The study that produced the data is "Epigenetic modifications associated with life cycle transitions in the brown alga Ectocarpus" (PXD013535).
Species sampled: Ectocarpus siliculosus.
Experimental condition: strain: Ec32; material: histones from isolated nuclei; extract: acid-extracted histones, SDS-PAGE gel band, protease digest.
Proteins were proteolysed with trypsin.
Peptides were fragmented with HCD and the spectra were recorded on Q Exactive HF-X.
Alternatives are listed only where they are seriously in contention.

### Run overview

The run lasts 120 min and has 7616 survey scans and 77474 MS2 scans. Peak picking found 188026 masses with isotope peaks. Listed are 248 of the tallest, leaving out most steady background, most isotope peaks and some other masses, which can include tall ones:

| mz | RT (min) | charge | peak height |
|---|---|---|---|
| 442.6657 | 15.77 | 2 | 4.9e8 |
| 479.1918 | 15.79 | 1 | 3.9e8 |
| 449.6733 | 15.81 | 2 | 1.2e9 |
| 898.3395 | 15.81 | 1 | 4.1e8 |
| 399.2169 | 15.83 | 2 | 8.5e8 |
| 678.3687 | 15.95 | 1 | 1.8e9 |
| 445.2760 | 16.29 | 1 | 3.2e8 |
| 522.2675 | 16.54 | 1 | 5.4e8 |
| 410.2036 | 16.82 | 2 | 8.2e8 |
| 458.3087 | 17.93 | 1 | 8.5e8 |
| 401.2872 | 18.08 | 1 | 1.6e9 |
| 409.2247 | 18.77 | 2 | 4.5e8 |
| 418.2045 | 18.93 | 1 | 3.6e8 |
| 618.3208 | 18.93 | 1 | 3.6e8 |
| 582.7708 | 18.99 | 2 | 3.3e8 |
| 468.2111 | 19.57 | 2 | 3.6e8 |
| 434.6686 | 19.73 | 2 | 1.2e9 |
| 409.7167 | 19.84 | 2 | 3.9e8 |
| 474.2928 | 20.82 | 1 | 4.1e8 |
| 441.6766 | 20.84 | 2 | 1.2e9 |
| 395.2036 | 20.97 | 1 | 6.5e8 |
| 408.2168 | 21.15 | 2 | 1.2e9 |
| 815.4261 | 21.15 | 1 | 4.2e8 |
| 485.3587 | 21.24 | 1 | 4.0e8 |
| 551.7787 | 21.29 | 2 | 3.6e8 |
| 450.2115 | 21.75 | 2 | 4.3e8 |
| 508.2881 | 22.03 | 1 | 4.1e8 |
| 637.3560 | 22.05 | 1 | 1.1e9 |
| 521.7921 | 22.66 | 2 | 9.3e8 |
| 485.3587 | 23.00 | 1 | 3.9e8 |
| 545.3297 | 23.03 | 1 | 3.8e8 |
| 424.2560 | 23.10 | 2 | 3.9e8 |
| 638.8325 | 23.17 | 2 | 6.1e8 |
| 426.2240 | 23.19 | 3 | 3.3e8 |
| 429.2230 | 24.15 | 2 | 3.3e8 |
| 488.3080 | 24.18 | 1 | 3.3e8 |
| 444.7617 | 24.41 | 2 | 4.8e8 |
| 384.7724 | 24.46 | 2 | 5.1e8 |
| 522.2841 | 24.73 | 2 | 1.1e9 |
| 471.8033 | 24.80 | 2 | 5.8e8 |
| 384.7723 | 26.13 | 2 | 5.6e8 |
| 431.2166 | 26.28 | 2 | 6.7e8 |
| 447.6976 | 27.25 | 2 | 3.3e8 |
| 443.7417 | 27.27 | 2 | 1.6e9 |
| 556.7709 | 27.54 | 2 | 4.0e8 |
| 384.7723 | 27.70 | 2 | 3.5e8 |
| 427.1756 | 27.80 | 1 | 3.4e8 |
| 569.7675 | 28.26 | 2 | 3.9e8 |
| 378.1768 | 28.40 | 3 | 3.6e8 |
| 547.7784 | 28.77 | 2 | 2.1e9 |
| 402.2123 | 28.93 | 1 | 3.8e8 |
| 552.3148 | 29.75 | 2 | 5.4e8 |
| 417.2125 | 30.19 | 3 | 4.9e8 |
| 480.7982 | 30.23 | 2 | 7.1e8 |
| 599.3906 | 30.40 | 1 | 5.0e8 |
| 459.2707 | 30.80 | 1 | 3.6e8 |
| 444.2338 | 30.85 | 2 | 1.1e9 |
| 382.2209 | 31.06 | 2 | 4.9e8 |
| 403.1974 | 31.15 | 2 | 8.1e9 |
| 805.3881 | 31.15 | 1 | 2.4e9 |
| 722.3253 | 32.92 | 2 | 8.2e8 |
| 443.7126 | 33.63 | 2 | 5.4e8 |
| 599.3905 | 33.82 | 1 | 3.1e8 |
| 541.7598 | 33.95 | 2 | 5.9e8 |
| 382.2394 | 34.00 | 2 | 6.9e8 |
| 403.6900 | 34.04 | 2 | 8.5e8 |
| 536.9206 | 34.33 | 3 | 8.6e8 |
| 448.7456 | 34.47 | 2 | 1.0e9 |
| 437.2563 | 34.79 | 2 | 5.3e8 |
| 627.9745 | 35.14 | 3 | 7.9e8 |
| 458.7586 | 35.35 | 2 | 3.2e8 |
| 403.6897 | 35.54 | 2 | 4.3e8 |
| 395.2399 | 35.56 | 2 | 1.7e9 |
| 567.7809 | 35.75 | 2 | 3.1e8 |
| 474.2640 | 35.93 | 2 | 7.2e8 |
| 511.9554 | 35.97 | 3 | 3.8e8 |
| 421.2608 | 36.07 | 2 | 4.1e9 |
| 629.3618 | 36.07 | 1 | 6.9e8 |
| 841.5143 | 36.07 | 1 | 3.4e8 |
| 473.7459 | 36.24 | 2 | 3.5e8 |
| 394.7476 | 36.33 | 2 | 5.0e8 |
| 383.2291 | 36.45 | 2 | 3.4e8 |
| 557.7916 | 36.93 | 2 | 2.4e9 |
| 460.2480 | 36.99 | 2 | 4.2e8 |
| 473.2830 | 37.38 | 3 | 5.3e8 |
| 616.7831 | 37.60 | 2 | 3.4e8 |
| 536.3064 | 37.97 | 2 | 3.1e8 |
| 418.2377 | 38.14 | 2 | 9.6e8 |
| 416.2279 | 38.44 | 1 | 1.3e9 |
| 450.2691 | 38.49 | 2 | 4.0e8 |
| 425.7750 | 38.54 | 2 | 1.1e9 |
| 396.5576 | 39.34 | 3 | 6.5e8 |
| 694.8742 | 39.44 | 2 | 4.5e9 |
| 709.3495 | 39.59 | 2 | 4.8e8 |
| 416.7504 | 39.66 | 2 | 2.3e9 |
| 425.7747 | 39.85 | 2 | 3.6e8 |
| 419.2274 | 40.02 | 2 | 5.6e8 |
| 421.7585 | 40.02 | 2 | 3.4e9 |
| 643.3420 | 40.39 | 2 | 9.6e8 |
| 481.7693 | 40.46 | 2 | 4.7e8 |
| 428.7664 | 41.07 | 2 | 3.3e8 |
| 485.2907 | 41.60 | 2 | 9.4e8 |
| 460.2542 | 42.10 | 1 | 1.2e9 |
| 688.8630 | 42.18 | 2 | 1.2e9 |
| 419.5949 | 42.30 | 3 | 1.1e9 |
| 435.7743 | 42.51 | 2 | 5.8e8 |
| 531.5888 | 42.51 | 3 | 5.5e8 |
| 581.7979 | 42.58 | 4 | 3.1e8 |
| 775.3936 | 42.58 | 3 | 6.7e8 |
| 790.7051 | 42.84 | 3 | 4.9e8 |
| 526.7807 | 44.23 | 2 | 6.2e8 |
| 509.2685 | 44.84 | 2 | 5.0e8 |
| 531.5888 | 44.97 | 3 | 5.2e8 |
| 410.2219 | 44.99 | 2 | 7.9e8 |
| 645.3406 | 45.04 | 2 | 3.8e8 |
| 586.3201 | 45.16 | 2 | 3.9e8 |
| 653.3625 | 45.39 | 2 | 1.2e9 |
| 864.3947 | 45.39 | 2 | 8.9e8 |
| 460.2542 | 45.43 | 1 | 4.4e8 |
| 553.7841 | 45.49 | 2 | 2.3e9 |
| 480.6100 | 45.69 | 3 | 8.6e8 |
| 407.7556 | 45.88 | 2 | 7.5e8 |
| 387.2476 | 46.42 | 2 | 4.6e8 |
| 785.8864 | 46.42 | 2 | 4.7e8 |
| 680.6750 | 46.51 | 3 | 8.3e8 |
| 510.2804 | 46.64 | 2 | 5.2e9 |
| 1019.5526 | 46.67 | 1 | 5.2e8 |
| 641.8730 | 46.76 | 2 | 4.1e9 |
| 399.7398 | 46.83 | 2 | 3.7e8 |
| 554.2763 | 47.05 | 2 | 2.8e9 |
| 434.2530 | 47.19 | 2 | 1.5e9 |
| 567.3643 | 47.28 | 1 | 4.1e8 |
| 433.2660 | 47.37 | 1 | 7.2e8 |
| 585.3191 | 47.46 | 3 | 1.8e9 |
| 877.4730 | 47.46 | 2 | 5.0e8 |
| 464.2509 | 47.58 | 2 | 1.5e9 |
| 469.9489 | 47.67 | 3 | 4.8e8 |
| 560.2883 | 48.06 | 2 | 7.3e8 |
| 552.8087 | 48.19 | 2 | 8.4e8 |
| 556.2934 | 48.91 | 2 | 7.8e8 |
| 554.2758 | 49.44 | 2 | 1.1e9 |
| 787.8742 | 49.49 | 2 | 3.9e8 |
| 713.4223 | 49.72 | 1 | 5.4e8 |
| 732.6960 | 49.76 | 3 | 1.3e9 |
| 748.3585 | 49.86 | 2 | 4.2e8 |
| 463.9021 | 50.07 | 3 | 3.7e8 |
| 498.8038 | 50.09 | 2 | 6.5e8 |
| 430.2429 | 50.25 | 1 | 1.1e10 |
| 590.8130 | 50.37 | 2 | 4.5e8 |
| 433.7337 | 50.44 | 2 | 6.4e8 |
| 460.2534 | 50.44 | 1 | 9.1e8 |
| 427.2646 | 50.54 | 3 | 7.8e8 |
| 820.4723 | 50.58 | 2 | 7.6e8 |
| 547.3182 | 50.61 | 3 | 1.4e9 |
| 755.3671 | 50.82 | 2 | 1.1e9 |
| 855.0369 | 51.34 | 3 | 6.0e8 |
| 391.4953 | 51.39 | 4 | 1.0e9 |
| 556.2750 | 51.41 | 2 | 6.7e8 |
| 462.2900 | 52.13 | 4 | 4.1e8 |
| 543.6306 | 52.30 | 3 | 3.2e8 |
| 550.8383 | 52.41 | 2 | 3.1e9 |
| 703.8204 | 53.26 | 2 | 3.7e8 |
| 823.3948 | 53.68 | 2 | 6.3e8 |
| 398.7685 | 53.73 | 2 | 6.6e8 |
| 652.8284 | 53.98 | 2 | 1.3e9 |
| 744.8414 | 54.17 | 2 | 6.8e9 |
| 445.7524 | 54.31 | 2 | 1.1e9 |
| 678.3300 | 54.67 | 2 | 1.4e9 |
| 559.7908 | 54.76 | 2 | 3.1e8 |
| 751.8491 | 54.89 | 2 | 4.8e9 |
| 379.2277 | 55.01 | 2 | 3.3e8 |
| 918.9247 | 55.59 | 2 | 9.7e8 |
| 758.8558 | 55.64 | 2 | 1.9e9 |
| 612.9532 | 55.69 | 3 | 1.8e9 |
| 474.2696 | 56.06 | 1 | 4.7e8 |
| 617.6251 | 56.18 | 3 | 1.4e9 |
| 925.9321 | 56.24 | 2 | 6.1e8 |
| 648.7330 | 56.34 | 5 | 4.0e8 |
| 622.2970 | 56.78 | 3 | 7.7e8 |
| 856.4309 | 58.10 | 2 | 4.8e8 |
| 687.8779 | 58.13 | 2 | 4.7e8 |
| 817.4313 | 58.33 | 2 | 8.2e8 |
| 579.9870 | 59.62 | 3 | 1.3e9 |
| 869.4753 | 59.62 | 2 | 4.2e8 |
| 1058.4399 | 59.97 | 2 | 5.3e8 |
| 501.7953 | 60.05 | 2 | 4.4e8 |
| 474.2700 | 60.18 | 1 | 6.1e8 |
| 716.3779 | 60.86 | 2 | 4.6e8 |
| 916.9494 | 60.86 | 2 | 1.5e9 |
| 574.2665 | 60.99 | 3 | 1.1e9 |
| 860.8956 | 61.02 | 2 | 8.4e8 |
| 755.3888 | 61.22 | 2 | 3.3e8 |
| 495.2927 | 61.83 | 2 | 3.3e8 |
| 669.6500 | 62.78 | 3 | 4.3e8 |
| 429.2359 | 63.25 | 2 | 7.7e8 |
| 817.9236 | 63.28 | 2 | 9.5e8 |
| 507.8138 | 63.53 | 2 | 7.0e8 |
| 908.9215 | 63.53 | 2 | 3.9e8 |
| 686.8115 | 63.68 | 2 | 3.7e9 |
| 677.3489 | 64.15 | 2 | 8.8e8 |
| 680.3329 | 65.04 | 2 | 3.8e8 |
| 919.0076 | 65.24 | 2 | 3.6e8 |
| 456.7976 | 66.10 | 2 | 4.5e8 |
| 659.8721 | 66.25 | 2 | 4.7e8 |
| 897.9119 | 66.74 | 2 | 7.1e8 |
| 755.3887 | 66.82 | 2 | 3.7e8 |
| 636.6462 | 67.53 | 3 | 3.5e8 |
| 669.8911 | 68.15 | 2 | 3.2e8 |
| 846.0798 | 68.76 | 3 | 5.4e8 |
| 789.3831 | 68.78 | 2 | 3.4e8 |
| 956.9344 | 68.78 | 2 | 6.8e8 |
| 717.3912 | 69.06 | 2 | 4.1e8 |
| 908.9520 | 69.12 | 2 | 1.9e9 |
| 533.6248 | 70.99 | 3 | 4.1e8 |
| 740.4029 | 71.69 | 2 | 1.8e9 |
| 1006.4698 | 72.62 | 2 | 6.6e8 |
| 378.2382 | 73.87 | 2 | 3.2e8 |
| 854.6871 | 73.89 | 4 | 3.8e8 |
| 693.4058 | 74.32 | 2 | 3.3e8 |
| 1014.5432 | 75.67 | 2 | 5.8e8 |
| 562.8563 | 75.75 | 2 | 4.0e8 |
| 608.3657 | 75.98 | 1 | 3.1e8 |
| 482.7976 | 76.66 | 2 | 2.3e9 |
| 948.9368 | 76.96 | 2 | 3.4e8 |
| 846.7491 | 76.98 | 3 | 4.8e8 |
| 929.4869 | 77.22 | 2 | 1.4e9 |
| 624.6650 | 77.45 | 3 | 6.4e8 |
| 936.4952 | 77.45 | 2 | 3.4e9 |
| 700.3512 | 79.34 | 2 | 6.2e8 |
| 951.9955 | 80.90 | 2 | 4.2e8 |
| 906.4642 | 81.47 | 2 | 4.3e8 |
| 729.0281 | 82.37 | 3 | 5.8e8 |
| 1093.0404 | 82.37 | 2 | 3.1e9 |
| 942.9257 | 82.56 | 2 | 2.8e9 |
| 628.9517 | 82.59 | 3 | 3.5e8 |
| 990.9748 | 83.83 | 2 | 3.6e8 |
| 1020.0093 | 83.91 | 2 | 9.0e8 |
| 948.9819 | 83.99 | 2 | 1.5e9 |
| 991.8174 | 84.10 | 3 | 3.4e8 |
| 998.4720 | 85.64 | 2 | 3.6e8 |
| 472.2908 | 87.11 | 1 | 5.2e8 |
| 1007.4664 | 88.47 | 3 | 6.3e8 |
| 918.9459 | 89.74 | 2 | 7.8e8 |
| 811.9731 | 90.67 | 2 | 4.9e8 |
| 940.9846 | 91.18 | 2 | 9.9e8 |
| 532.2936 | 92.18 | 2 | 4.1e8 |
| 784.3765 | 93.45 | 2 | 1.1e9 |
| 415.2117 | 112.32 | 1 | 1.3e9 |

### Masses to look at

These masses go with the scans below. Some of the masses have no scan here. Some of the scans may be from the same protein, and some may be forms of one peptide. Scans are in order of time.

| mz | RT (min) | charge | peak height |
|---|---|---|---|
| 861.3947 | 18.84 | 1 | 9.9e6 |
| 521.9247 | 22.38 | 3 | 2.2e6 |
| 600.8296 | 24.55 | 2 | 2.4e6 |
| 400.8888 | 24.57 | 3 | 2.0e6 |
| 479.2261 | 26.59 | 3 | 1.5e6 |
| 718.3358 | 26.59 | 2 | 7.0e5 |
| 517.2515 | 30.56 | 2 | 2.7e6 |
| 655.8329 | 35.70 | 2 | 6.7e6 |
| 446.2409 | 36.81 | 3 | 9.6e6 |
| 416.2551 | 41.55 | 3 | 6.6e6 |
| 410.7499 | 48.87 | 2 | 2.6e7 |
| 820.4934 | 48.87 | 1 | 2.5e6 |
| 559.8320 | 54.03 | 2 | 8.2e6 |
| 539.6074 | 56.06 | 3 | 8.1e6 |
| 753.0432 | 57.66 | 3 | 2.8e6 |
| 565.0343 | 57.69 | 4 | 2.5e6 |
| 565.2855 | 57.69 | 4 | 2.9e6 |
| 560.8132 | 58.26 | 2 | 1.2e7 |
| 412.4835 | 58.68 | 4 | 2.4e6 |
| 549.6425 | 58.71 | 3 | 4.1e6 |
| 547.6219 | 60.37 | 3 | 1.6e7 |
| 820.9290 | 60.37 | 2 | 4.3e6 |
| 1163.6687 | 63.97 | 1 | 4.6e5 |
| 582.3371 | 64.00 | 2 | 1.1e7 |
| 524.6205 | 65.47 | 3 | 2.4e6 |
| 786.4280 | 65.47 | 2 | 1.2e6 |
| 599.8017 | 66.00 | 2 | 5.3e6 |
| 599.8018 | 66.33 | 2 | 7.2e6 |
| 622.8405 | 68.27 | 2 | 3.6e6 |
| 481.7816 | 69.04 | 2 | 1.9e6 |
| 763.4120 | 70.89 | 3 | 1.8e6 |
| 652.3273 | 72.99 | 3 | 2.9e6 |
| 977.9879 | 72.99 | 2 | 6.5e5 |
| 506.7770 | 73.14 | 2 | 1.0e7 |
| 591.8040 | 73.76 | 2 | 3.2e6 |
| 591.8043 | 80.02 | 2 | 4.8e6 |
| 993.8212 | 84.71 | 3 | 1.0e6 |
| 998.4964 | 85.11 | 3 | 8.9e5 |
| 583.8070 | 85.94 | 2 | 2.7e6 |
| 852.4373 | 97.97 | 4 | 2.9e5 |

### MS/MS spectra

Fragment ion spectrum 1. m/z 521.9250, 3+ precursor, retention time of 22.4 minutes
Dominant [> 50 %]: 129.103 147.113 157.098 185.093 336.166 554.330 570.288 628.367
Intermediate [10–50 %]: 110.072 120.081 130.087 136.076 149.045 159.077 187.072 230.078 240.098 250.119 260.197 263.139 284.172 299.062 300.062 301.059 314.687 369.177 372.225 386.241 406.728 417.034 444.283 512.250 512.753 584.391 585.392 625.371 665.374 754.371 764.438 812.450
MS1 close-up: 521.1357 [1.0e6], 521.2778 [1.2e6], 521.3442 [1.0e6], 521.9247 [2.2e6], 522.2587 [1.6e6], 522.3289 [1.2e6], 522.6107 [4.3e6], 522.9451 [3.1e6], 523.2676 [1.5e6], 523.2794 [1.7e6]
Fragment assignments: {"y_1": 147.113, "y_2": 284.172, "y_1-H2O": 129.103, "y_1-NH3": 130.087, "Imm-H": 110.072, "Imm-F": 120.081}
ID: KANTFSDQM[+15.9949]QLHK
Probability correct: 60%
Next best: other, 40%
From: Small ribosomal subunit protein uS14c (rps14, D1J7A5), if the peptide is right

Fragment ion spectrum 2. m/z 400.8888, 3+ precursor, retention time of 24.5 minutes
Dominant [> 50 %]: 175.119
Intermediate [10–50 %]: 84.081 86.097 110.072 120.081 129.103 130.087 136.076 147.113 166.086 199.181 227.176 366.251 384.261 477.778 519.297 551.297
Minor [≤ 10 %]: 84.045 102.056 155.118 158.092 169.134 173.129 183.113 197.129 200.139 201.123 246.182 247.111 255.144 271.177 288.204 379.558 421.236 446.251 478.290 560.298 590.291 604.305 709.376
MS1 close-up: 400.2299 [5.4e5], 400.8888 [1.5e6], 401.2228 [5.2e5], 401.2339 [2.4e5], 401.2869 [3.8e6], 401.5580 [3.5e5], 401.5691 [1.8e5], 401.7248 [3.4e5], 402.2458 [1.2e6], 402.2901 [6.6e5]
Fragment assignments: {"y_1": 147.113, "y_2": 246.182, "y_8^2+": 421.236, "y_9^2+": 477.778, "y_10^2+": 551.297, "b_2": 247.111, "y_1-H2O": 129.103, "y_1-NH3": 130.087, "y_10-CH4SO^2+": 519.297, "b_2-CH4SO": 183.113, "b_7-H2O": 709.376, "prec-CH4SO^3+": 379.558, "Imm-K-NH3": 84.081, "Imm-L/I": 86.097}
ID: VM[+15.9949]LGRPGNNVK
Probability correct: 99%
From: Obg-like ATPase 1 (OLA1, D8LSE9)

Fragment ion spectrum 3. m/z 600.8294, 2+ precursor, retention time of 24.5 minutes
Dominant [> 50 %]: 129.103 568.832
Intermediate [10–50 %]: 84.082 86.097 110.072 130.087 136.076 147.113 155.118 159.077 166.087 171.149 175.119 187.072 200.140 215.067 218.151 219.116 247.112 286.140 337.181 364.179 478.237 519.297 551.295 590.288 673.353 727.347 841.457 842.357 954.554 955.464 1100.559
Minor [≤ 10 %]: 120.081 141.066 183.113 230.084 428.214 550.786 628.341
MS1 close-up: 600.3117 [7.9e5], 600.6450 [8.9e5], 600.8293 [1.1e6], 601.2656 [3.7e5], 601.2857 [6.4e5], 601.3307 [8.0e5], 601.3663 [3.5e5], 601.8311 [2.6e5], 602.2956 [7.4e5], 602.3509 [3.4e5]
The same neutral mass as scan 2, in a different charge state and at about the same time. The peaks in common include that scan's b_2, y_1 and y_10^2+.
Fragment assignments: {"y_1": 147.113, "y_6": 628.341, "y_8": 841.457, "y_9": 954.554, "y_10^2+": 551.295, "b_2": 247.112, "b_9": 955.464, "b_9^2+": 478.237, "y_1-H2O": 129.103, "y_1-NH3": 130.087, "y_10-CH4SO^2+": 519.297, "b_2-CH4SO": 183.113, "a_2": 219.116, "prec-CH4SO^2+": 568.832, "Imm-K-NH3": 84.082, "Imm-L/I": 86.097}
ID: VM[+15.9949]LGRPGNNVK
Probability correct: 99%
From: Obg-like ATPase 1 (OLA1, D8LSE9)

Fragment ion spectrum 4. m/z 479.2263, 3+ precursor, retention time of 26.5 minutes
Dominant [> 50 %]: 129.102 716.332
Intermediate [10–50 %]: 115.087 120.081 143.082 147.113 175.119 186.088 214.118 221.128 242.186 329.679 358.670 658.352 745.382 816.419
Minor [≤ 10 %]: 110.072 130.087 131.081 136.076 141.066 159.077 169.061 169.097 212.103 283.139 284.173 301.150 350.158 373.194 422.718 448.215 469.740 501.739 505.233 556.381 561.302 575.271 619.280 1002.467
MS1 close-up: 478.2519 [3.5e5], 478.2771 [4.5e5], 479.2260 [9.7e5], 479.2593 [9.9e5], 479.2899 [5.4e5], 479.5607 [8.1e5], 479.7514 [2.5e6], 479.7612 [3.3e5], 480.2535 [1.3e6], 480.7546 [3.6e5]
Fragment assignments: {"y_1": 147.113, "y_2": 284.173, "y_8": 1002.467, "y_8^2+": 501.739, "y_9^2+": 575.271, "b_2": 186.088, "y_1-H2O": 129.102, "y_1-NH3": 130.087, "y_8-CH4SO^2+": 469.740, "b_2-NH3": 169.061, "Imm-H": 110.072, "Imm-F": 120.081}
ID: ANTFSDQM[+15.9949]QLHK
Probability correct: 90%
From: Small ribosomal subunit protein uS14c (rps14, D1J7A5)
Another precursor seems to contribute: AAASPLSGER, charge 2, m/z 479.75; its peaks: b_2 143.082, y_1 175.119, b_3 214.118, b_4 301.150, y_4 448.215, y_5 561.302, y_6 658.352, y_7 745.382, y_8 816.419

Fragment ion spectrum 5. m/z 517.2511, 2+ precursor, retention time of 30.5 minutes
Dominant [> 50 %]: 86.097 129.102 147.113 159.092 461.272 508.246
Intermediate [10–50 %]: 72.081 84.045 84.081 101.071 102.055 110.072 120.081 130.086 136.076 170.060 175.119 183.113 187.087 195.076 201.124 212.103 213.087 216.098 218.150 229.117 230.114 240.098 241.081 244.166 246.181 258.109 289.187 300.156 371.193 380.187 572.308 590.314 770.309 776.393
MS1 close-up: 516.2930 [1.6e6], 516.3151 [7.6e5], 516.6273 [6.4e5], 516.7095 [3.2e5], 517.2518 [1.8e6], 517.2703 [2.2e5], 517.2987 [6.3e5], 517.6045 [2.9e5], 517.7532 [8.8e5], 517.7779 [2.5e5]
Fragment assignments: {"y_1": 147.113, "y_2": 246.181, "y_4": 461.272, "y_5": 590.314, "y_6": 776.393, "b_2": 258.109, "y_1-H2O": 129.102, "y_1-NH3": 130.086, "y_5-H2O": 572.308, "y_6-NH3^2+": 380.187, "b_2-H2O": 240.098, "b_2-NH3": 241.081, "b_6-H2O": 770.309, "a_1": 101.071, "a_2": 230.114, "prec-H2O^2+": 508.246, "SQ internal": 216.098, "Imm-V": 72.081, "Imm-E-H2O": 84.045, "Imm-K-NH3": 84.081, "Imm-E": 102.055, "Imm-W": 159.092}
ID: QEWESQVK
Probability correct: 99%
From: Obg-like ATPase 1 (OLA1, D8LSE9)

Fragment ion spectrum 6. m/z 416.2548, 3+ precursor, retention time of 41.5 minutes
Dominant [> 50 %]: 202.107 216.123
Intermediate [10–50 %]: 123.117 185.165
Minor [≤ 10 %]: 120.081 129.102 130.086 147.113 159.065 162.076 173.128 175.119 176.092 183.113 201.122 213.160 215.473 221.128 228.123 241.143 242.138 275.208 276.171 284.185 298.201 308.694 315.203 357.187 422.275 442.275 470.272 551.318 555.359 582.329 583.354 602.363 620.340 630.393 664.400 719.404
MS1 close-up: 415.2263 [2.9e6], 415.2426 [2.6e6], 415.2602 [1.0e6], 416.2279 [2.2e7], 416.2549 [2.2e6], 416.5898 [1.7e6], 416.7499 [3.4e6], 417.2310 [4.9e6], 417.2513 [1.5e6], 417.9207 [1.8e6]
Fragment assignments: {"y_1": 147.113, "y_2": 275.208, "y_3": 422.275, "y_4": 551.318, "y_5": 664.400, "b_3": 357.187, "b_4": 470.272, "b_5": 583.354, "y_1-H2O": 129.102, "y_1-NH3": 130.086, "a_4": 442.275, "a_5": 555.359, "Imm-F": 120.081}
ID: REALLLEFKK
Probability correct: 90%
From: Small ribosomal subunit protein uS14c (rps14, D1J7A5)

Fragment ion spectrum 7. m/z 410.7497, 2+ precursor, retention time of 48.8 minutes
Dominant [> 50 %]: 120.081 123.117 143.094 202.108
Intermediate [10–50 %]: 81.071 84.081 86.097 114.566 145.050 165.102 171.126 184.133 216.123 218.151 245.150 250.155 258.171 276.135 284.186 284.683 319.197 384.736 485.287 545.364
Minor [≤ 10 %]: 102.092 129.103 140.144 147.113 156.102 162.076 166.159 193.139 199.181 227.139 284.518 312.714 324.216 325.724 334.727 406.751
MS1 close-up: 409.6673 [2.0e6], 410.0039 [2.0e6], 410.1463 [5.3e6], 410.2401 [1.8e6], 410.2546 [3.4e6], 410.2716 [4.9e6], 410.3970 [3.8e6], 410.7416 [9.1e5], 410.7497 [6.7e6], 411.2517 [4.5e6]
Fragment assignments: {"y_1": 147.113, "y_2": 218.151, "y_3": 319.197, "y_5": 545.364, "b_2": 276.135, "y_1-H2O": 129.103, "Imm-K-NH3": 84.081, "Imm-L/I": 86.097, "Imm-F": 120.081}
ID: FQLLTAK
Probability correct: 98%
From: Obg-like ATPase 1 (OLA1, D8LSE9)

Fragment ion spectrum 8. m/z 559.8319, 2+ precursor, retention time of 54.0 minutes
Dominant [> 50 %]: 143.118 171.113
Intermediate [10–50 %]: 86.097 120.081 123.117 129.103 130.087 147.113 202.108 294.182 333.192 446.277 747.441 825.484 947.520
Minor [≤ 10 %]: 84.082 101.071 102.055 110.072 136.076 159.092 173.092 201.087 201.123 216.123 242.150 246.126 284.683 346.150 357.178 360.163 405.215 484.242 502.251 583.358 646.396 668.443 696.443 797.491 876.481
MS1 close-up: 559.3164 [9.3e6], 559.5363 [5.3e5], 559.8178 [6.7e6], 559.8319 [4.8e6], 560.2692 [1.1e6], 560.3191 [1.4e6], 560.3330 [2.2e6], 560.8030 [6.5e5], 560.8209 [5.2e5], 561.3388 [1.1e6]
Against scan 6, this peptide measures about 128.09 Da lighter. The peaks in common include scan 6's b_5 and y_1. Moved by the same mass: scan 6's y_3 to 294.182 (y_2 here).
Fragment assignments: {"y_1": 147.113, "y_2": 294.182, "b_5": 583.358, "b_6": 696.443, "b_7": 825.484, "y_1-H2O": 129.103, "y_1-NH3": 130.087, "y_3-H2O": 405.215, "a_6": 668.443, "a_7": 797.491, "Imm-K-NH3": 84.082, "Imm-L/I": 86.097, "Imm-E": 102.055, "Imm-F": 120.081}
ID: REALLLEFK
Probability correct: 99%
From: Small ribosomal subunit protein uS14c (rps14, D1J7A5)

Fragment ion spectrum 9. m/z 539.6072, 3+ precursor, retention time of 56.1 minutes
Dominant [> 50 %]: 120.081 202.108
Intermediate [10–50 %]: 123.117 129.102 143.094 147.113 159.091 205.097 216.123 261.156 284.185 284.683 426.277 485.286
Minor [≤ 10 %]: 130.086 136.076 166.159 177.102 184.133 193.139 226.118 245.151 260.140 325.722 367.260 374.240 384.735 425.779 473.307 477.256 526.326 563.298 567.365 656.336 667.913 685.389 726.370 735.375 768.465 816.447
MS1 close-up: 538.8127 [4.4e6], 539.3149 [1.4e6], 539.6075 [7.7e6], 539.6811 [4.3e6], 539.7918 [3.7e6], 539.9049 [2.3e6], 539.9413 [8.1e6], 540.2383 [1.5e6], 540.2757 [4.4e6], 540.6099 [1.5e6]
Fragment assignments: {"y_1": 147.113, "y_2": 261.156, "y_3": 374.240, "y_4": 473.307, "y_7": 816.447, "y_8^2+": 477.256, "y_10^2+": 563.298, "y_11^2+": 656.336, "y_13^2+": 735.375, "b_2": 205.097, "y_1-H2O": 129.102, "y_1-NH3": 130.086, "y_13-H2O^2+": 726.370, "a_2": 177.102, "Imm-F": 120.081, "Imm-W": 159.091}
ID: FGTWTAHDVEVLNK
Probability correct: 99%
From: Obg-like ATPase 1 (OLA1, D8LSE9)

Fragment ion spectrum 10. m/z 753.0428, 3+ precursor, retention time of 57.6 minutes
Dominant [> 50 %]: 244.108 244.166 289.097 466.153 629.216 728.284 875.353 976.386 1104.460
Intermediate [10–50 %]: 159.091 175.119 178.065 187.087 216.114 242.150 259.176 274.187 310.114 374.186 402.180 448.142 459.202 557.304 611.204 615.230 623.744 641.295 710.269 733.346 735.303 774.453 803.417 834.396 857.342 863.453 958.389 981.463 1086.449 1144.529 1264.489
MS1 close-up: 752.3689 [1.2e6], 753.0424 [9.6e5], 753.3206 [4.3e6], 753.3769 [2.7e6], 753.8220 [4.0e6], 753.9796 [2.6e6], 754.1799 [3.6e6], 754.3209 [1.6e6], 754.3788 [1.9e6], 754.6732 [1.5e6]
Fragment assignments: {"y_1": 175.119, "y_2": 274.187, "y_7": 733.346, "y_8": 834.396, "y_9": 981.463, "y_10": 1144.529, "y_11^2+": 641.295, "b_8": 863.453, "b_10^2+": 557.304}
ID: AGYHALHLIHYFTSGADEVR
Probability correct: 90%
From: Obg-like ATPase 1 (OLA1, D8LSE9)

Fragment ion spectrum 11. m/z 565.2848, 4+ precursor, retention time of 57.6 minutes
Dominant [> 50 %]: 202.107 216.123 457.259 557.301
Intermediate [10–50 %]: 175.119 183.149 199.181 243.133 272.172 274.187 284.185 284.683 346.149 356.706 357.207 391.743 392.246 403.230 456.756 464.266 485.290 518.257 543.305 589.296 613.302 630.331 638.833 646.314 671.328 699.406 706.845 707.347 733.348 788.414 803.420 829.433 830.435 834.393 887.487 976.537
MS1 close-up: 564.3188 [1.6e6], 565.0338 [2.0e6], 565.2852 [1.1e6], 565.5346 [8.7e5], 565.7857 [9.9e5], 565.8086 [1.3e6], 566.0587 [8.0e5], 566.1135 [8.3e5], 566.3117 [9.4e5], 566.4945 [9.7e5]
Fragment assignments: {"y_1": 175.119, "y_2": 274.187, "y_3": 403.230, "y_4": 518.257, "y_5": 589.296, "y_6": 646.314, "y_7": 733.348, "y_8": 834.393, "b_9": 976.537, "b_10^2+": 557.301, "b_11^2+": 638.833}
ID: AGYHALHLIHYFTSGADEVR as its M+1 isotope
Probability correct: 99%
From: Obg-like ATPase 1 (OLA1, D8LSE9)

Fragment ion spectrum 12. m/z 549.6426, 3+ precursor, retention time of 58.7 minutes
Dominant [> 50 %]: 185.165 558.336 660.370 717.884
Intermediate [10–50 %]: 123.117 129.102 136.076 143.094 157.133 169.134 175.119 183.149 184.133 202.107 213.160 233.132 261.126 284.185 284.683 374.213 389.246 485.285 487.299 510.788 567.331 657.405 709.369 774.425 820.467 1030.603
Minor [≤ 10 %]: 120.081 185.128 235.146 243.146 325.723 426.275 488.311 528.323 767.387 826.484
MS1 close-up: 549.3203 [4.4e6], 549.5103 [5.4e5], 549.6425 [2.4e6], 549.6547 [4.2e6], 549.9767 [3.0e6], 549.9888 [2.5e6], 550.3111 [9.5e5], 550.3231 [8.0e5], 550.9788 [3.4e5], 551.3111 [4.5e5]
Fragment assignments: {"y_1": 175.119, "y_6^2+": 389.246, "y_8^2+": 510.788, "y_9^2+": 567.331, "y_10^2+": 660.370, "y_11^2+": 717.884, "y_12^2+": 774.425, "b_2": 213.160, "y_11-NH3^2+": 709.369, "a_2": 185.165}
ID: VLDWLNEHRLPVR
Probability correct: 99%
From: Obg-like ATPase 1 (OLA1, D8LSE9)
Another precursor seems to contribute: M[+15.9949]LLNKPIYVALAQR, charge 3, m/z 549.32; its peaks: b_2 261.126, b_3 374.213, y_4 487.299, y_5 558.336, y_6 657.405, y_7 820.467, b_7 826.484, y_9 1030.603

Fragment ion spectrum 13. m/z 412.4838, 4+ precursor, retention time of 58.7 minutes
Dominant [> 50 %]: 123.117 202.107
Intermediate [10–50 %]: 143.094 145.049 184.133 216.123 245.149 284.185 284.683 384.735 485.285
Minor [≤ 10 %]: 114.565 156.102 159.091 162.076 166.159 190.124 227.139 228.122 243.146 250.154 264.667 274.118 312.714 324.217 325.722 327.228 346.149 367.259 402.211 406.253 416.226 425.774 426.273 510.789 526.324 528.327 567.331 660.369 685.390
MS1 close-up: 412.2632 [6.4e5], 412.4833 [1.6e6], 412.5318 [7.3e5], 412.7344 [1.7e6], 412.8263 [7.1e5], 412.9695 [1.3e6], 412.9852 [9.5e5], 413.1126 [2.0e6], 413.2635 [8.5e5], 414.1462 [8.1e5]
Same neutral mass as scan 12, at another charge and at about the same time. Shared peaks include that scan's y_8^2+, y_9^2+ and y_10^2+.
Fragment assignments: {"y_8^2+": 510.789, "y_9^2+": 567.331, "y_10^2+": 660.369, "Imm-W": 159.091}
ID: VLDWLNEHRLPVR
Probability correct: 90%
From: Obg-like ATPase 1 (OLA1, D8LSE9)

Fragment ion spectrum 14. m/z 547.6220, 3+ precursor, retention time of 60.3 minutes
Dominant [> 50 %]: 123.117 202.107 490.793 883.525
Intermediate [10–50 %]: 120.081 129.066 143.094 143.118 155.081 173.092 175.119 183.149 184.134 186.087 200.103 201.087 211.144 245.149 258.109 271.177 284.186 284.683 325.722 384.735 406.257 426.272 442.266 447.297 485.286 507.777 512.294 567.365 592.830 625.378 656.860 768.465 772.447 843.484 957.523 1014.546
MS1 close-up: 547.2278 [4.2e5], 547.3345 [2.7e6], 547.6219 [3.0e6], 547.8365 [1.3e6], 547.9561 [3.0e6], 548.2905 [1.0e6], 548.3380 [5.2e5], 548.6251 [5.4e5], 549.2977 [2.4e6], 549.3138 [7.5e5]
Fragment assignments: {"y_1": 175.119, "y_4": 512.294, "y_5": 625.378, "y_6": 772.447, "y_7": 843.484, "y_8": 957.523, "y_9": 1014.546, "y_9^2+": 507.777, "y_11^2+": 592.830, "y_13^2+": 656.860, "b_2": 129.066, "b_3": 200.103, "y_2-NH3": 271.177, "GAG internal": 186.087, "AEG internal": 258.109, "Imm-F": 120.081}
ID: GAAEGAGLGNAFLSHIR
Probability correct: 99%
From: Obg-like ATPase 1 (OLA1, D8LSE9)

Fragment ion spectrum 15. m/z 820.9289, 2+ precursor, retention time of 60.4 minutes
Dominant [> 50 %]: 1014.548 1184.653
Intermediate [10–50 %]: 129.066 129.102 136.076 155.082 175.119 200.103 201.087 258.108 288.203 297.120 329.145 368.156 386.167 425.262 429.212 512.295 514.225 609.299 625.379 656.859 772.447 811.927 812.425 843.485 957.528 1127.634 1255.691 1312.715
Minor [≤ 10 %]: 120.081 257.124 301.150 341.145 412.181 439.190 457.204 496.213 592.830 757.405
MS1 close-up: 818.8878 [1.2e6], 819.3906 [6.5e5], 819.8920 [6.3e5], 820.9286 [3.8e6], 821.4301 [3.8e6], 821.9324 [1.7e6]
Same neutral mass as scan 14, at another charge and at about the same time. The peaks in common include scan 14's y_4, y_5, y_6, y_7, y_8, y_9, y_11^2+ and y_13^2+.
Fragment assignments: {"y_1": 175.119, "y_2": 288.203, "y_3": 425.262, "y_4": 512.295, "y_5": 625.379, "y_6": 772.447, "y_7": 843.485, "y_8": 957.528, "y_9": 1014.548, "y_10": 1127.634, "y_11": 1184.653, "y_11^2+": 592.830, "y_12": 1255.691, "y_13": 1312.715, "y_13^2+": 656.859, "b_2": 129.066, "b_3": 200.103, "b_4": 329.145, "b_5": 386.167, "b_6": 457.204, "b_7": 514.225, "b_5-H2O": 368.156, "b_6-H2O": 439.190, "b_7-H2O": 496.213, "b_8-H2O": 609.299, "a_4": 301.150, "a_6": 429.212, "prec-H2O^2+": 811.927, "AE internal": 201.087, "AEG internal": 258.108, "Imm-F": 120.081, "prec-H2O^2+ 13C": 812.425}
ID: GAAEGAGLGNAFLSHIR
Probability correct: 99%
From: Obg-like ATPase 1 (OLA1, D8LSE9)

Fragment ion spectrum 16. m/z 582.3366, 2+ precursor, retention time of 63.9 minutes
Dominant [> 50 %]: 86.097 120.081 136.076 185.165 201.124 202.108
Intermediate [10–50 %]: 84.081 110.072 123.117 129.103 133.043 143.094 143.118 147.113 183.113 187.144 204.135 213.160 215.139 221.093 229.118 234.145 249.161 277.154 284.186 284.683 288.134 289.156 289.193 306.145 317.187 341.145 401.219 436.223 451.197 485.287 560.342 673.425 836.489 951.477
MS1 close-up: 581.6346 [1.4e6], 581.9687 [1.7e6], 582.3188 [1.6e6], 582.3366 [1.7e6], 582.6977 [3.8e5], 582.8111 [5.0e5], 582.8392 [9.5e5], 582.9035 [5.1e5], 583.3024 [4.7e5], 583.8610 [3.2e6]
Fragment assignments: {"y_1": 147.113, "y_2": 234.145, "y_5": 560.342, "y_6": 673.425, "y_7": 836.489, "b_2": 229.118, "y_1-H2O": 129.103, "a_2": 201.124, "Imm-K-NH3": 84.081, "Imm-L/I": 86.097, "Imm-Y": 136.076}
ID: EVVYLVNLSK
Probability correct: 99%
From: Obg-like ATPase 1 (OLA1, D8LSE9)

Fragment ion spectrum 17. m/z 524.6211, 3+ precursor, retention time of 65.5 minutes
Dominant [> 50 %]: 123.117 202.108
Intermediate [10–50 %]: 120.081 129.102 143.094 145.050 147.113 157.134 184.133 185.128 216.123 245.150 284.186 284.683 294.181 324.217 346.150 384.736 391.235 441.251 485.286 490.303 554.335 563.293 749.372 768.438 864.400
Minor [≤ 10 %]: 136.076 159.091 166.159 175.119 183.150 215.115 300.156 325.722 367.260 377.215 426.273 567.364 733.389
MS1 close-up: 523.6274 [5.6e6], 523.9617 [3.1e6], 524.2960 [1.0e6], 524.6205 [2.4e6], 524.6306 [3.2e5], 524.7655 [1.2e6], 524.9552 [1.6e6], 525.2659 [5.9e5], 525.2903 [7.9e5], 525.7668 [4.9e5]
Fragment assignments: {"y_1": 147.113, "y_2": 294.181, "y_3": 441.251, "y_4": 554.335, "b_3": 391.235, "b_4": 490.303, "b_6": 733.389, "y_1-H2O": 129.102, "Imm-F": 120.081, "Imm-Y": 136.076}
ID: KYVVQDADVIFFK
Probability correct: 99%
From: Obg-like ATPase 1 (OLA1, D8LSE9)
Another precursor seems to contribute: ALDWWTTR, charge 2, m/z 524.76; its peaks: y_1 175.119, b_2 185.128, b_3 300.156, y_3 377.215, y_4 563.293, y_5 749.372, y_6 864.400

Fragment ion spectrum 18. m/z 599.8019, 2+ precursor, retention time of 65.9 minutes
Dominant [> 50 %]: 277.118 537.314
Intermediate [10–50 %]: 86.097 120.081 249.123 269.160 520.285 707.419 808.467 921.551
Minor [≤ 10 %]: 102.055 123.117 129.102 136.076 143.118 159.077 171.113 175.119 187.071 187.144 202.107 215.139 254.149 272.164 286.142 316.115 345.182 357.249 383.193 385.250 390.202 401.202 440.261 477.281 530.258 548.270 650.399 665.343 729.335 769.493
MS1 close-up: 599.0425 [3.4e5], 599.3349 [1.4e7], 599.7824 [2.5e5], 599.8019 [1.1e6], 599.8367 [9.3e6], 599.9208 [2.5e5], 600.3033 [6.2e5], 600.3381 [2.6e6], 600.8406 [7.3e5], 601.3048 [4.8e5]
Fragment assignments: {"y_1": 175.119, "y_5": 729.335, "b_2": 171.113, "b_3": 286.142, "y_5-CH4SO": 665.343, "a_2": 143.118, "Imm-L/I": 86.097, "Imm-F": 120.081}
ID: AVDAIFM[+15.9949]M[+15.9949]LR
Probability correct: 90%
From: Obg-like ATPase 1 (OLA1, D8LSE9)

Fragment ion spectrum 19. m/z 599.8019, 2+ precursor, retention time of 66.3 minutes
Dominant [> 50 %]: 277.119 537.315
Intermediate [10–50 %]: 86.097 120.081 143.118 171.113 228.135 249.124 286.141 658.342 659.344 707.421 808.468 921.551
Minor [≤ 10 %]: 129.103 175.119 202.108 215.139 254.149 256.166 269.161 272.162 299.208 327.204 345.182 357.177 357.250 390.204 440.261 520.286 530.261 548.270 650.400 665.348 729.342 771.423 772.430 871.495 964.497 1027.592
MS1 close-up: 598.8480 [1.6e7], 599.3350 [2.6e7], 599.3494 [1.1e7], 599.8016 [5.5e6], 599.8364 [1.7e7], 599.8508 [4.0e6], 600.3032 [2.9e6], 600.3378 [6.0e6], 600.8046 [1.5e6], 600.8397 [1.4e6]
The same precursor as scan 18 and at about the same time. Shared peaks include scan 18's b_2, b_3, y_1 and y_5.
Fragment assignments: {"y_1": 175.119, "y_5": 729.342, "b_2": 171.113, "b_3": 286.141, "b_4": 357.177, "y_5-CH4SO": 665.348, "y_8-CH4SO": 964.497, "a_2": 143.118, "Imm-L/I": 86.097, "Imm-F": 120.081}
ID: AVDAIFM[+15.9949]M[+15.9949]LR
Probability correct: 99%
From: Obg-like ATPase 1 (OLA1, D8LSE9)

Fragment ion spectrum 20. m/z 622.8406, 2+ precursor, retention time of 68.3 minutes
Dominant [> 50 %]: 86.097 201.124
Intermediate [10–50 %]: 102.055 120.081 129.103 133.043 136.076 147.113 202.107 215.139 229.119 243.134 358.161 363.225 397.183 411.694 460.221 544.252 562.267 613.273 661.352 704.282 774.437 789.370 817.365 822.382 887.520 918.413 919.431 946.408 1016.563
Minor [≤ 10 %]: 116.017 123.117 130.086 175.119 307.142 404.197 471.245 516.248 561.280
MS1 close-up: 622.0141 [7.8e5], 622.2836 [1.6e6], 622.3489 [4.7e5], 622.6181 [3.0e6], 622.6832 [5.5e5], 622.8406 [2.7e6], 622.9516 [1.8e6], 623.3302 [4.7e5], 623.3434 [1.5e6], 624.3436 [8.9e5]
Fragment assignments: {"y_1": 147.113, "y_6": 661.352, "y_7": 774.437, "y_8": 887.520, "y_9": 1016.563, "b_2": 229.119, "b_3": 358.161, "b_4": 471.245, "y_1-H2O": 129.103, "y_1-NH3": 130.086, "a_2": 201.124, "LT internal": 215.139, "IE internal": 243.134, "Imm-L/I": 86.097, "Imm-E": 102.055}
ID: DIELLTNAVEK
Probability correct: 99%
From: Obg-like ATPase 1 (OLA1, D8LSE9)

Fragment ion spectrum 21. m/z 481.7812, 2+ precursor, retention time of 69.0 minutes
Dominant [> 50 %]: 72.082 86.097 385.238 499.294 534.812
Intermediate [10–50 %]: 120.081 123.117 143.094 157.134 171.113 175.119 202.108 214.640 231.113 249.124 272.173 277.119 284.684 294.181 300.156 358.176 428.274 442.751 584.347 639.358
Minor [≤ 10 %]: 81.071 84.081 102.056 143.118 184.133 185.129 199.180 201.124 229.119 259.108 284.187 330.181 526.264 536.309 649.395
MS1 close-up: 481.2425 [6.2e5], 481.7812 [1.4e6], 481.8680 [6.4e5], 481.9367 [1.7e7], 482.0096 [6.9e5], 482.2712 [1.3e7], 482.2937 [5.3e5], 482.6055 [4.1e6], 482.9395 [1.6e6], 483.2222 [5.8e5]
Fragment assignments: {"y_2": 294.181, "y_4": 536.309, "y_5": 649.395, "a_1": 102.056, "Imm-K-NH3": 84.081, "Imm-L/I": 86.097, "Imm-F": 120.081}
ID: EALLLEFK
Probability correct: 90%
From: Small ribosomal subunit protein uS14c (rps14, D1J7A5)

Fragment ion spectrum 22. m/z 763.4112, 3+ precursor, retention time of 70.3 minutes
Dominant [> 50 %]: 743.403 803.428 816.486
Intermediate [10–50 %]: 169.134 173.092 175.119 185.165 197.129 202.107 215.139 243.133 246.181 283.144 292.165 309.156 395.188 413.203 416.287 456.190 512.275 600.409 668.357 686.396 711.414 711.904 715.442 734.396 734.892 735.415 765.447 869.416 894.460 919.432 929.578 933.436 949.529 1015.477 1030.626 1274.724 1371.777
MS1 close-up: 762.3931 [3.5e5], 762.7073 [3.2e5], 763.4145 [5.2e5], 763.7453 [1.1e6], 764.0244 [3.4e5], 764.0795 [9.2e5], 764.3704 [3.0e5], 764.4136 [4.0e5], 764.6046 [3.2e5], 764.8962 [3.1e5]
Fragment assignments: {"y_2": 246.181, "y_4": 416.287, "y_6": 600.409, "y_7": 715.442, "y_8": 816.486, "y_9": 929.578, "y_10": 1030.626, "y_14^2+": 743.403, "b_2": 292.165, "b_7": 803.428, "y_14-H2O^2+": 734.396, "y_14-NH3^2+": 734.892, "PV-CO internal": 169.134, "PV internal": 197.129, "TI internal": 215.139, "PPN internal": 309.156, "PVSE internal": 413.203, "PPNM[+15.9949] internal": 456.190, "PVSEV internal": 512.275}
ID: YKPVSEVPPNM[+15.9949]TITDIAGLVK
Probability correct: 90%
From: Obg-like ATPase 1 (OLA1, D8LSE9)

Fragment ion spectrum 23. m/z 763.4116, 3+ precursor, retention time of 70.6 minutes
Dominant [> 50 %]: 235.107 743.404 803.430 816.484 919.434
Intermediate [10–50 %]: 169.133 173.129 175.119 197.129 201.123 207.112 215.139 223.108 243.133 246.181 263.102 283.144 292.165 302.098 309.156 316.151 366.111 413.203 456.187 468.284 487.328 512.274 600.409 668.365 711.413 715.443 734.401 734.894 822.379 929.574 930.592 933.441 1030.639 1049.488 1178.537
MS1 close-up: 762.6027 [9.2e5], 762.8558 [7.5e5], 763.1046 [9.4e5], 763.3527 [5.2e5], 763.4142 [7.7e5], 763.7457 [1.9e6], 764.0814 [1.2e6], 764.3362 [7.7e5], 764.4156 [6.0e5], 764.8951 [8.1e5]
The same precursor as scan 22 and at about the same time. Recurring here: scan 22's b_2, b_7, y_2, y_6, y_7, y_8, y_9 and y_14^2+.
Fragment assignments: {"y_2": 246.181, "y_5": 487.328, "y_6": 600.409, "y_7": 715.443, "y_8": 816.484, "y_9": 929.574, "y_14^2+": 743.404, "b_2": 292.165, "b_7": 803.430, "y_14-H2O^2+": 734.401, "y_14-NH3^2+": 734.894, "PPN internal": 309.156, "VSE internal": 316.151, "PVSE internal": 413.203, "PVSEV internal": 512.274}
ID: YKPVSEVPPNM[+15.9949]TITDIAGLVK
Probability correct: 90%
From: Obg-like ATPase 1 (OLA1, D8LSE9)

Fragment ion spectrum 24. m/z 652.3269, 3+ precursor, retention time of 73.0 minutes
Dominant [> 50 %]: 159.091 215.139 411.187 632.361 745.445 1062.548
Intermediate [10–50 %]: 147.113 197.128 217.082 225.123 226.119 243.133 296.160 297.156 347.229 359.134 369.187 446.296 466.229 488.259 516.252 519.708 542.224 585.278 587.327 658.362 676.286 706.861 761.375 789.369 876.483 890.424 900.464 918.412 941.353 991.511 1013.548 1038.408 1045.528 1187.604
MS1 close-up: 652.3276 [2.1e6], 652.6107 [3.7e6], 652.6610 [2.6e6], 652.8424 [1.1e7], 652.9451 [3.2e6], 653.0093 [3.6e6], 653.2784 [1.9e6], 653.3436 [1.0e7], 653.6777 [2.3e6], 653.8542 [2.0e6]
Fragment assignments: {"y_1": 147.113, "y_9": 1045.528, "y_11": 1187.604, "y_13^2+": 706.861, "b_3": 359.134, "Imm-W": 159.091}
ID: DGWLAPQAAGVIHTDFEK
Probability correct: 90%
From: Obg-like ATPase 1 (OLA1, D8LSE9)
Another precursor seems to contribute: ELADMIGEVSIK, charge 2, m/z 652.84; its peaks: b_2 243.133, y_3 347.229, y_4 446.296, y_6 632.361, y_7 745.445, y_8 876.483, y_9 991.511, y_10 1062.548

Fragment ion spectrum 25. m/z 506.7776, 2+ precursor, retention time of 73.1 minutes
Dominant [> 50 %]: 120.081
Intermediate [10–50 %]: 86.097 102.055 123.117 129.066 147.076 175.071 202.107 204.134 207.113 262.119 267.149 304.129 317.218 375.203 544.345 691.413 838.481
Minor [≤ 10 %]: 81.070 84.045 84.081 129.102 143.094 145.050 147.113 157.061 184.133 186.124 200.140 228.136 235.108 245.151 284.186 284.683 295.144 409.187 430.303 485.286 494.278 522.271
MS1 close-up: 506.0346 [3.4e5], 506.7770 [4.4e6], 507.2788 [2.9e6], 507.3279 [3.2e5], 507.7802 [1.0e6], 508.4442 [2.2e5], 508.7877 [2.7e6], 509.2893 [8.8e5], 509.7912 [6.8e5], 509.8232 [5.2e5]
Fragment assignments: {"y_1": 147.113, "y_2": 204.134, "y_3": 317.218, "y_4": 430.303, "y_5": 544.345, "y_6": 691.413, "y_7": 838.481, "b_2": 175.071, "y_1-H2O": 129.102, "y_2-H2O": 186.124, "b_2-H2O": 157.061, "b_3-H2O": 304.129, "a_2": 147.076, "NI-CO internal": 200.140, "SF-CO internal": 207.113, "NI internal": 228.136, "SF internal": 235.108, "FN internal": 262.119, "FF-CO internal": 267.149, "FF internal": 295.144, "FNI internal": 375.203, "FFN internal": 409.187, "FFNI internal": 522.271, "Imm-K-NH3": 84.081, "Imm-L/I": 86.097, "Imm-F": 120.081}
ID: SSFFNILGK
Probability correct: 99%
From: Obg-like ATPase 1 (OLA1, D8LSE9)

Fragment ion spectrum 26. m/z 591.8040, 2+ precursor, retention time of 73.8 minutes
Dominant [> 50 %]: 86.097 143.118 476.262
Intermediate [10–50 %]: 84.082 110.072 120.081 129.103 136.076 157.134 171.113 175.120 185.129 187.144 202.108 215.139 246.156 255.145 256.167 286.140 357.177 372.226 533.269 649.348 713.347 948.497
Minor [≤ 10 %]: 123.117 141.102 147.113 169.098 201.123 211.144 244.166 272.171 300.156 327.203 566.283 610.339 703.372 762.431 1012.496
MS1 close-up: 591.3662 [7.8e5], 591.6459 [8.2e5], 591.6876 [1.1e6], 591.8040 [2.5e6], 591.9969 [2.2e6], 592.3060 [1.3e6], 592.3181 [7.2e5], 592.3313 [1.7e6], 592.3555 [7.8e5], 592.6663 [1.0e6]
Compared with scan 18, the neutral mass is about 16.00 Da lighter. Shared peaks include that scan's b_2, b_3 and y_1. Shifted by that mass: that scan's y_5 to 713.347.
Fragment assignments: {"y_1": 175.120, "y_4": 566.283, "y_5": 713.347, "y_8": 1012.496, "b_2": 171.113, "b_3": 286.140, "b_4": 357.177, "y_5-CH4SO": 649.348, "y_6-CH4SO": 762.431, "y_8-CH4SO": 948.497, "a_2": 143.118, "AI-CO internal": 157.134, "AI internal": 185.129, "DAI internal": 300.156, "Imm-L/I": 86.097, "Imm-F": 120.081}
ID: AVDAIFM[+15.9949]MLR
Probability correct: 50%
Next best: AVDAIFMM[+15.9949]LR, 45%
From: Obg-like ATPase 1 (OLA1, D8LSE9)

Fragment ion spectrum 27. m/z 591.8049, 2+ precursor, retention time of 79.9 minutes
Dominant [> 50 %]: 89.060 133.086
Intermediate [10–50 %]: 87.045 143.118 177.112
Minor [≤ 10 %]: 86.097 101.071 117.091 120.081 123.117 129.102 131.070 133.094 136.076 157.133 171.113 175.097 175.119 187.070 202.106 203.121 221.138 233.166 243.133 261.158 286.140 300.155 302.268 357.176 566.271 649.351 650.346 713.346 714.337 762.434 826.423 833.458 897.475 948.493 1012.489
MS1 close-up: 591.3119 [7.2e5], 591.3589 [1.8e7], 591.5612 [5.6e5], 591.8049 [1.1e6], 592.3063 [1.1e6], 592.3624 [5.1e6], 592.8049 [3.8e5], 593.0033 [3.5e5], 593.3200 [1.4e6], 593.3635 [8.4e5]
Against scan 18, the neutral mass is about 15.99 Da lighter. Recurring here: that scan's b_2, b_3 and y_1. Shifted by that mass: that scan's y_5 to 713.346.
Fragment assignments: {"y_1": 175.119, "y_4": 566.271, "y_5": 713.346, "y_6": 826.423, "y_7": 897.475, "y_8": 1012.489, "b_2": 171.113, "b_3": 286.140, "b_4": 357.176, "y_5-CH4SO": 649.351, "y_6-CH4SO": 762.434, "y_8-CH4SO": 948.493, "a_2": 143.118, "Imm-L/I": 86.097, "Imm-F": 120.081}
ID: AVDAIFM[+15.9949]MLR
Probability correct: 55%
Next best: AVDAIFMM[+15.9949]LR, 45%
From: Obg-like ATPase 1 (OLA1, D8LSE9)

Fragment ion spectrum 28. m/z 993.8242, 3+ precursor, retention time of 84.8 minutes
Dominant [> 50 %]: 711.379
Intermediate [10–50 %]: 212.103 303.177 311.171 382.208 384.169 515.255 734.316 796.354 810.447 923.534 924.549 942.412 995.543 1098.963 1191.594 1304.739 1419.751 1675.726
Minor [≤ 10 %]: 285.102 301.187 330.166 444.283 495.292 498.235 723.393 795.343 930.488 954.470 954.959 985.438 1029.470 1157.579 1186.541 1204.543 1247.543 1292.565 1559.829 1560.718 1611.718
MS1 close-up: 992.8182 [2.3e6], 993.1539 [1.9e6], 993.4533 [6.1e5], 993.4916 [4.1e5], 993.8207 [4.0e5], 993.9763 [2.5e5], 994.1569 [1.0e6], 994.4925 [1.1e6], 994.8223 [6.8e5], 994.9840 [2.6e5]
Fragment assignments: {"y_2": 303.177, "y_4": 515.255, "y_6": 711.379, "y_7": 810.447, "y_8": 923.534, "y_12": 1304.739, "y_13": 1419.751, "b_2": 285.102, "b_3": 384.169, "b_7": 795.343, "b_8": 942.412, "b_10": 1186.541, "b_13": 1560.718, "b_14": 1675.726, "y_4-NH3": 498.235, "b_14-CH4SO": 1611.718, "PN internal": 212.103, "PNV internal": 311.171, "TID internal": 330.166, "PNVA internal": 382.208, "PNVAI internal": 495.292, "PFC[+57.0215]TID internal": 734.316}
ID: M[+15.9949]HVPAENFPFC[+57.0215]TIDPNVAIVPVPDQR
Probability correct: 90%
From: Obg-like ATPase 1 (OLA1, D8LSE9)

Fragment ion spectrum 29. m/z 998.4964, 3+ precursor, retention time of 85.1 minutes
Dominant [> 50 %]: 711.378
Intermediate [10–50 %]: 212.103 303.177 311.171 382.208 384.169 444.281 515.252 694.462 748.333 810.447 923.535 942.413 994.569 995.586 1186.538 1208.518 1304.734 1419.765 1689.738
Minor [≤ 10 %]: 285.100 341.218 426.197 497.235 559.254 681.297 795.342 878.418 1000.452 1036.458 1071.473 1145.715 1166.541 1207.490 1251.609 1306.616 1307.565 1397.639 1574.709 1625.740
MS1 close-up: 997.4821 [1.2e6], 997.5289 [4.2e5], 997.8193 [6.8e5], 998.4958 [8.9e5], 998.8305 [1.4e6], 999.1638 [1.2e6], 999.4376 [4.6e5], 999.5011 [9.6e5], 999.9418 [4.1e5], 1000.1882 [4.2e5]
Compared with scan 28, this peptide measures about 14.02 Da heavier. Shared peaks include scan 28's b_10, y_2, y_4, y_6, y_7, y_8, y_12 and y_13. Shifted by that mass: that scan's b_13 to 1574.709, b_14 to 1689.738.
Fragment assignments: {"y_2": 303.177, "y_4": 515.252, "y_6": 711.378, "y_7": 810.447, "y_8": 923.535, "y_9": 994.569, "y_12": 1304.734, "y_13": 1419.765, "b_2": 285.100, "b_3": 384.169, "b_6": 681.297, "b_7": 795.342, "b_8": 942.413, "b_10": 1186.538, "b_13": 1574.709, "b_14": 1689.738, "b_17^2+": 1000.452, "b_8-CH4SO": 878.418, "b_14-CH4SO": 1625.740, "PN internal": 212.103, "PNV internal": 311.171, "PNVA internal": 382.208, "DPNV internal": 426.197, "PAENF internal": 559.254, "PFC[+71.0371]TID internal": 748.333}
ID: M[+15.9949]HVPAENFPFC[+71.0371]TIDPNVAIVPVPDQR
Probability correct: 60%
Next best: MH[+15.9949]VPAENFPFC[+71.0371]TIDPNVAIVPVPDQR, 10%; other, 30%
From: Obg-like ATPase 1 (OLA1, D8LSE9), if the peptide is right

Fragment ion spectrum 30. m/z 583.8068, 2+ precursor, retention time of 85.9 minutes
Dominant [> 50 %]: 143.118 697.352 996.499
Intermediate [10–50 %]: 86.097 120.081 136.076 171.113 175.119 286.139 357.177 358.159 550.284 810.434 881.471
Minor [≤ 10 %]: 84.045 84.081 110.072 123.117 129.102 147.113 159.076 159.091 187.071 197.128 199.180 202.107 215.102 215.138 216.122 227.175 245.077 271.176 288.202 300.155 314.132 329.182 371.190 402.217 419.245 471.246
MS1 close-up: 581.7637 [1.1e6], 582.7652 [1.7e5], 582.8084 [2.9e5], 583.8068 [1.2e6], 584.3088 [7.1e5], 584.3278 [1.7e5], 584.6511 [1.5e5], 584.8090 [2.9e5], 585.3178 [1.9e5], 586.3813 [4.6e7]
Relative to scan 18, this peptide measures about 31.99 Da lighter. Recurring here: scan 18's b_2, b_3 and y_1. Shifted by that mass: scan 18's y_5 to 697.352.
Fragment assignments: {"y_1": 175.119, "y_2": 288.202, "y_3": 419.245, "y_4": 550.284, "y_5": 697.352, "y_6": 810.434, "y_7": 881.471, "y_8": 996.499, "b_2": 171.113, "b_3": 286.139, "b_4": 357.177, "y_2-NH3": 271.176, "y_3-NH3": 402.217, "a_2": 143.118, "a_4": 329.182, "DA-CO internal": 159.076, "DA internal": 187.071, "VD internal": 215.102, "DAI internal": 300.155, "Imm-L/I": 86.097, "Imm-F": 120.081}
ID: AVDAIFMMLR
Probability correct: 99%
From: Obg-like ATPase 1 (OLA1, D8LSE9)

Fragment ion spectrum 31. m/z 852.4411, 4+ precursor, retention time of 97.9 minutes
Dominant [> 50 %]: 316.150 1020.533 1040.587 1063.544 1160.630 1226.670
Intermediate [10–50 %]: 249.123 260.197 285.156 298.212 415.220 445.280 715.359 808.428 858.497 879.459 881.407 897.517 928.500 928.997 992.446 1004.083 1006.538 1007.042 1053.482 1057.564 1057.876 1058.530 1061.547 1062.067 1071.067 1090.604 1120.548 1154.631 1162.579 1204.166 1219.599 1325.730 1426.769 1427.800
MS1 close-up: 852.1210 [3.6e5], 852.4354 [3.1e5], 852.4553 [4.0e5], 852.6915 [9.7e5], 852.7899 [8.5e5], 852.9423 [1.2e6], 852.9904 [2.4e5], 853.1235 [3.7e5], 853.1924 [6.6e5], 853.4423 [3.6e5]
Fragment assignments: {"y_2": 260.197, "y_7": 858.497, "y_15^2+": 897.517, "y_17^2+": 1004.083, "y_20^2+": 1154.631, "y_21^2+": 1204.166, "y_27^3+": 1020.533, "y_28^3+": 1063.544}
ID: AFEDADITHVEGDVNPVRDIEIINEELLLK
Probability correct: 90%
From: Obg-like ATPase 1 (OLA1, D8LSE9)
Another precursor seems to contribute: SDLVQGVVGSWTVWPLAHTINFK, charge 3, m/z 852.12; its peaks: b_3 316.150, b_4 415.220, y_9 1040.587, y_10 1226.670, y_11 1325.730

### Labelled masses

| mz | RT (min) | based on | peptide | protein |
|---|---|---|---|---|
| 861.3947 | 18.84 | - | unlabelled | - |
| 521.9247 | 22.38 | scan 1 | KANTFSDQM[+15.9949]QLHK (uncertain) | rps14, if the peptide is right |
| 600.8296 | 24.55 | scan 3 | VM[+15.9949]LGRPGNNVK | OLA1 |
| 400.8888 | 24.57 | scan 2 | VM[+15.9949]LGRPGNNVK | OLA1 |
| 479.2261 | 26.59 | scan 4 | ANTFSDQM[+15.9949]QLHK | rps14 |
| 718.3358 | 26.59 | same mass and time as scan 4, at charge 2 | ANTFSDQM[+15.9949]QLHK | rps14 |
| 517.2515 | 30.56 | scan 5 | QEWESQVK | OLA1 |
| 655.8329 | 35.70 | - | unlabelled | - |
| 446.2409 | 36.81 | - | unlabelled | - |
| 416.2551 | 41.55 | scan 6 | REALLLEFKK | rps14 |
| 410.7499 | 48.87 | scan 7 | FQLLTAK | OLA1 |
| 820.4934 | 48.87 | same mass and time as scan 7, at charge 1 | FQLLTAK | OLA1 |
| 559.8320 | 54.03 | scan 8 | REALLLEFK | rps14 |
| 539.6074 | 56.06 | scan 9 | FGTWTAHDVEVLNK | OLA1 |
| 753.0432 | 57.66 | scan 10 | AGYHALHLIHYFTSGADEVR | OLA1 |
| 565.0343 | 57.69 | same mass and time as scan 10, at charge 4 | AGYHALHLIHYFTSGADEVR | OLA1 |
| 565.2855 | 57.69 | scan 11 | AGYHALHLIHYFTSGADEVR as its M+1 isotope | OLA1 |
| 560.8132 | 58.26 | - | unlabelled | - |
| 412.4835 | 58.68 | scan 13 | VLDWLNEHRLPVR | OLA1 |
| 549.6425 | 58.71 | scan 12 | VLDWLNEHRLPVR | OLA1 |
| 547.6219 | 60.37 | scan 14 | GAAEGAGLGNAFLSHIR | OLA1 |
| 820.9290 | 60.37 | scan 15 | GAAEGAGLGNAFLSHIR | OLA1 |
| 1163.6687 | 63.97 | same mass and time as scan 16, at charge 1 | EVVYLVNLSK | OLA1 |
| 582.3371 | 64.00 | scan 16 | EVVYLVNLSK | OLA1 |
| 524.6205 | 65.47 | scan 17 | KYVVQDADVIFFK | OLA1 |
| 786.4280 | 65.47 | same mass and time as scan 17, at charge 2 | KYVVQDADVIFFK | OLA1 |
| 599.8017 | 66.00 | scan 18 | AVDAIFM[+15.9949]M[+15.9949]LR | OLA1 |
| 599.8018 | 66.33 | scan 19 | AVDAIFM[+15.9949]M[+15.9949]LR | OLA1 |
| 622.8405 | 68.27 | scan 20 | DIELLTNAVEK | OLA1 |
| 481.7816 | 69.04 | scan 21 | EALLLEFK | rps14 |
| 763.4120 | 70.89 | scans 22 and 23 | YKPVSEVPPNM[+15.9949]TITDIAGLVK | OLA1 |
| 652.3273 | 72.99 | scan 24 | DGWLAPQAAGVIHTDFEK | OLA1 |
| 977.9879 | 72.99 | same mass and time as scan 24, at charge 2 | DGWLAPQAAGVIHTDFEK | OLA1 |
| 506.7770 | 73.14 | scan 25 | SSFFNILGK | OLA1 |
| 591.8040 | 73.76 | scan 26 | AVDAIFM[+15.9949]MLR (site uncertain) | OLA1 |
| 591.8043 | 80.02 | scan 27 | AVDAIFM[+15.9949]MLR (site uncertain) | OLA1 |
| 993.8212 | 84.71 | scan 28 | M[+15.9949]HVPAENFPFC[+57.0215]TIDPNVAIVPVPDQR | OLA1 |
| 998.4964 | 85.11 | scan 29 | M[+15.9949]HVPAENFPFC[+71.0371]TIDPNVAIVPVPDQR (uncertain) | OLA1, if the peptide is right |
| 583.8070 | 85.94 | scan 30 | AVDAIFMMLR | OLA1 |
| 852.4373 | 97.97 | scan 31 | AFEDADITHVEGDVNPVRDIEIINEELLLK | OLA1 |

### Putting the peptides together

- Scans 2, 3, 5, 7, 9, 10, 11, 12, 13, 14, 15, 16, 17, 18, 19, 20, 22, 23, 24, 25, 26, 27, 28, 30 and 31: 16 peptides of Obg-like ATPase 1 (OLA1, D8LSE9). These scans cover residues 15-25, 37-71, 79-167, 183-234, 300-319, 325-342 and 376-388 of its 391 residues. Scan 29 may belong here too.
- Scans 4, 6, 8 and 21: 4 peptides of Small ribosomal subunit protein uS14c (rps14, D1J7A5). These scans cover residues 24-45 of its 100 residues. Scan 1 may belong here too.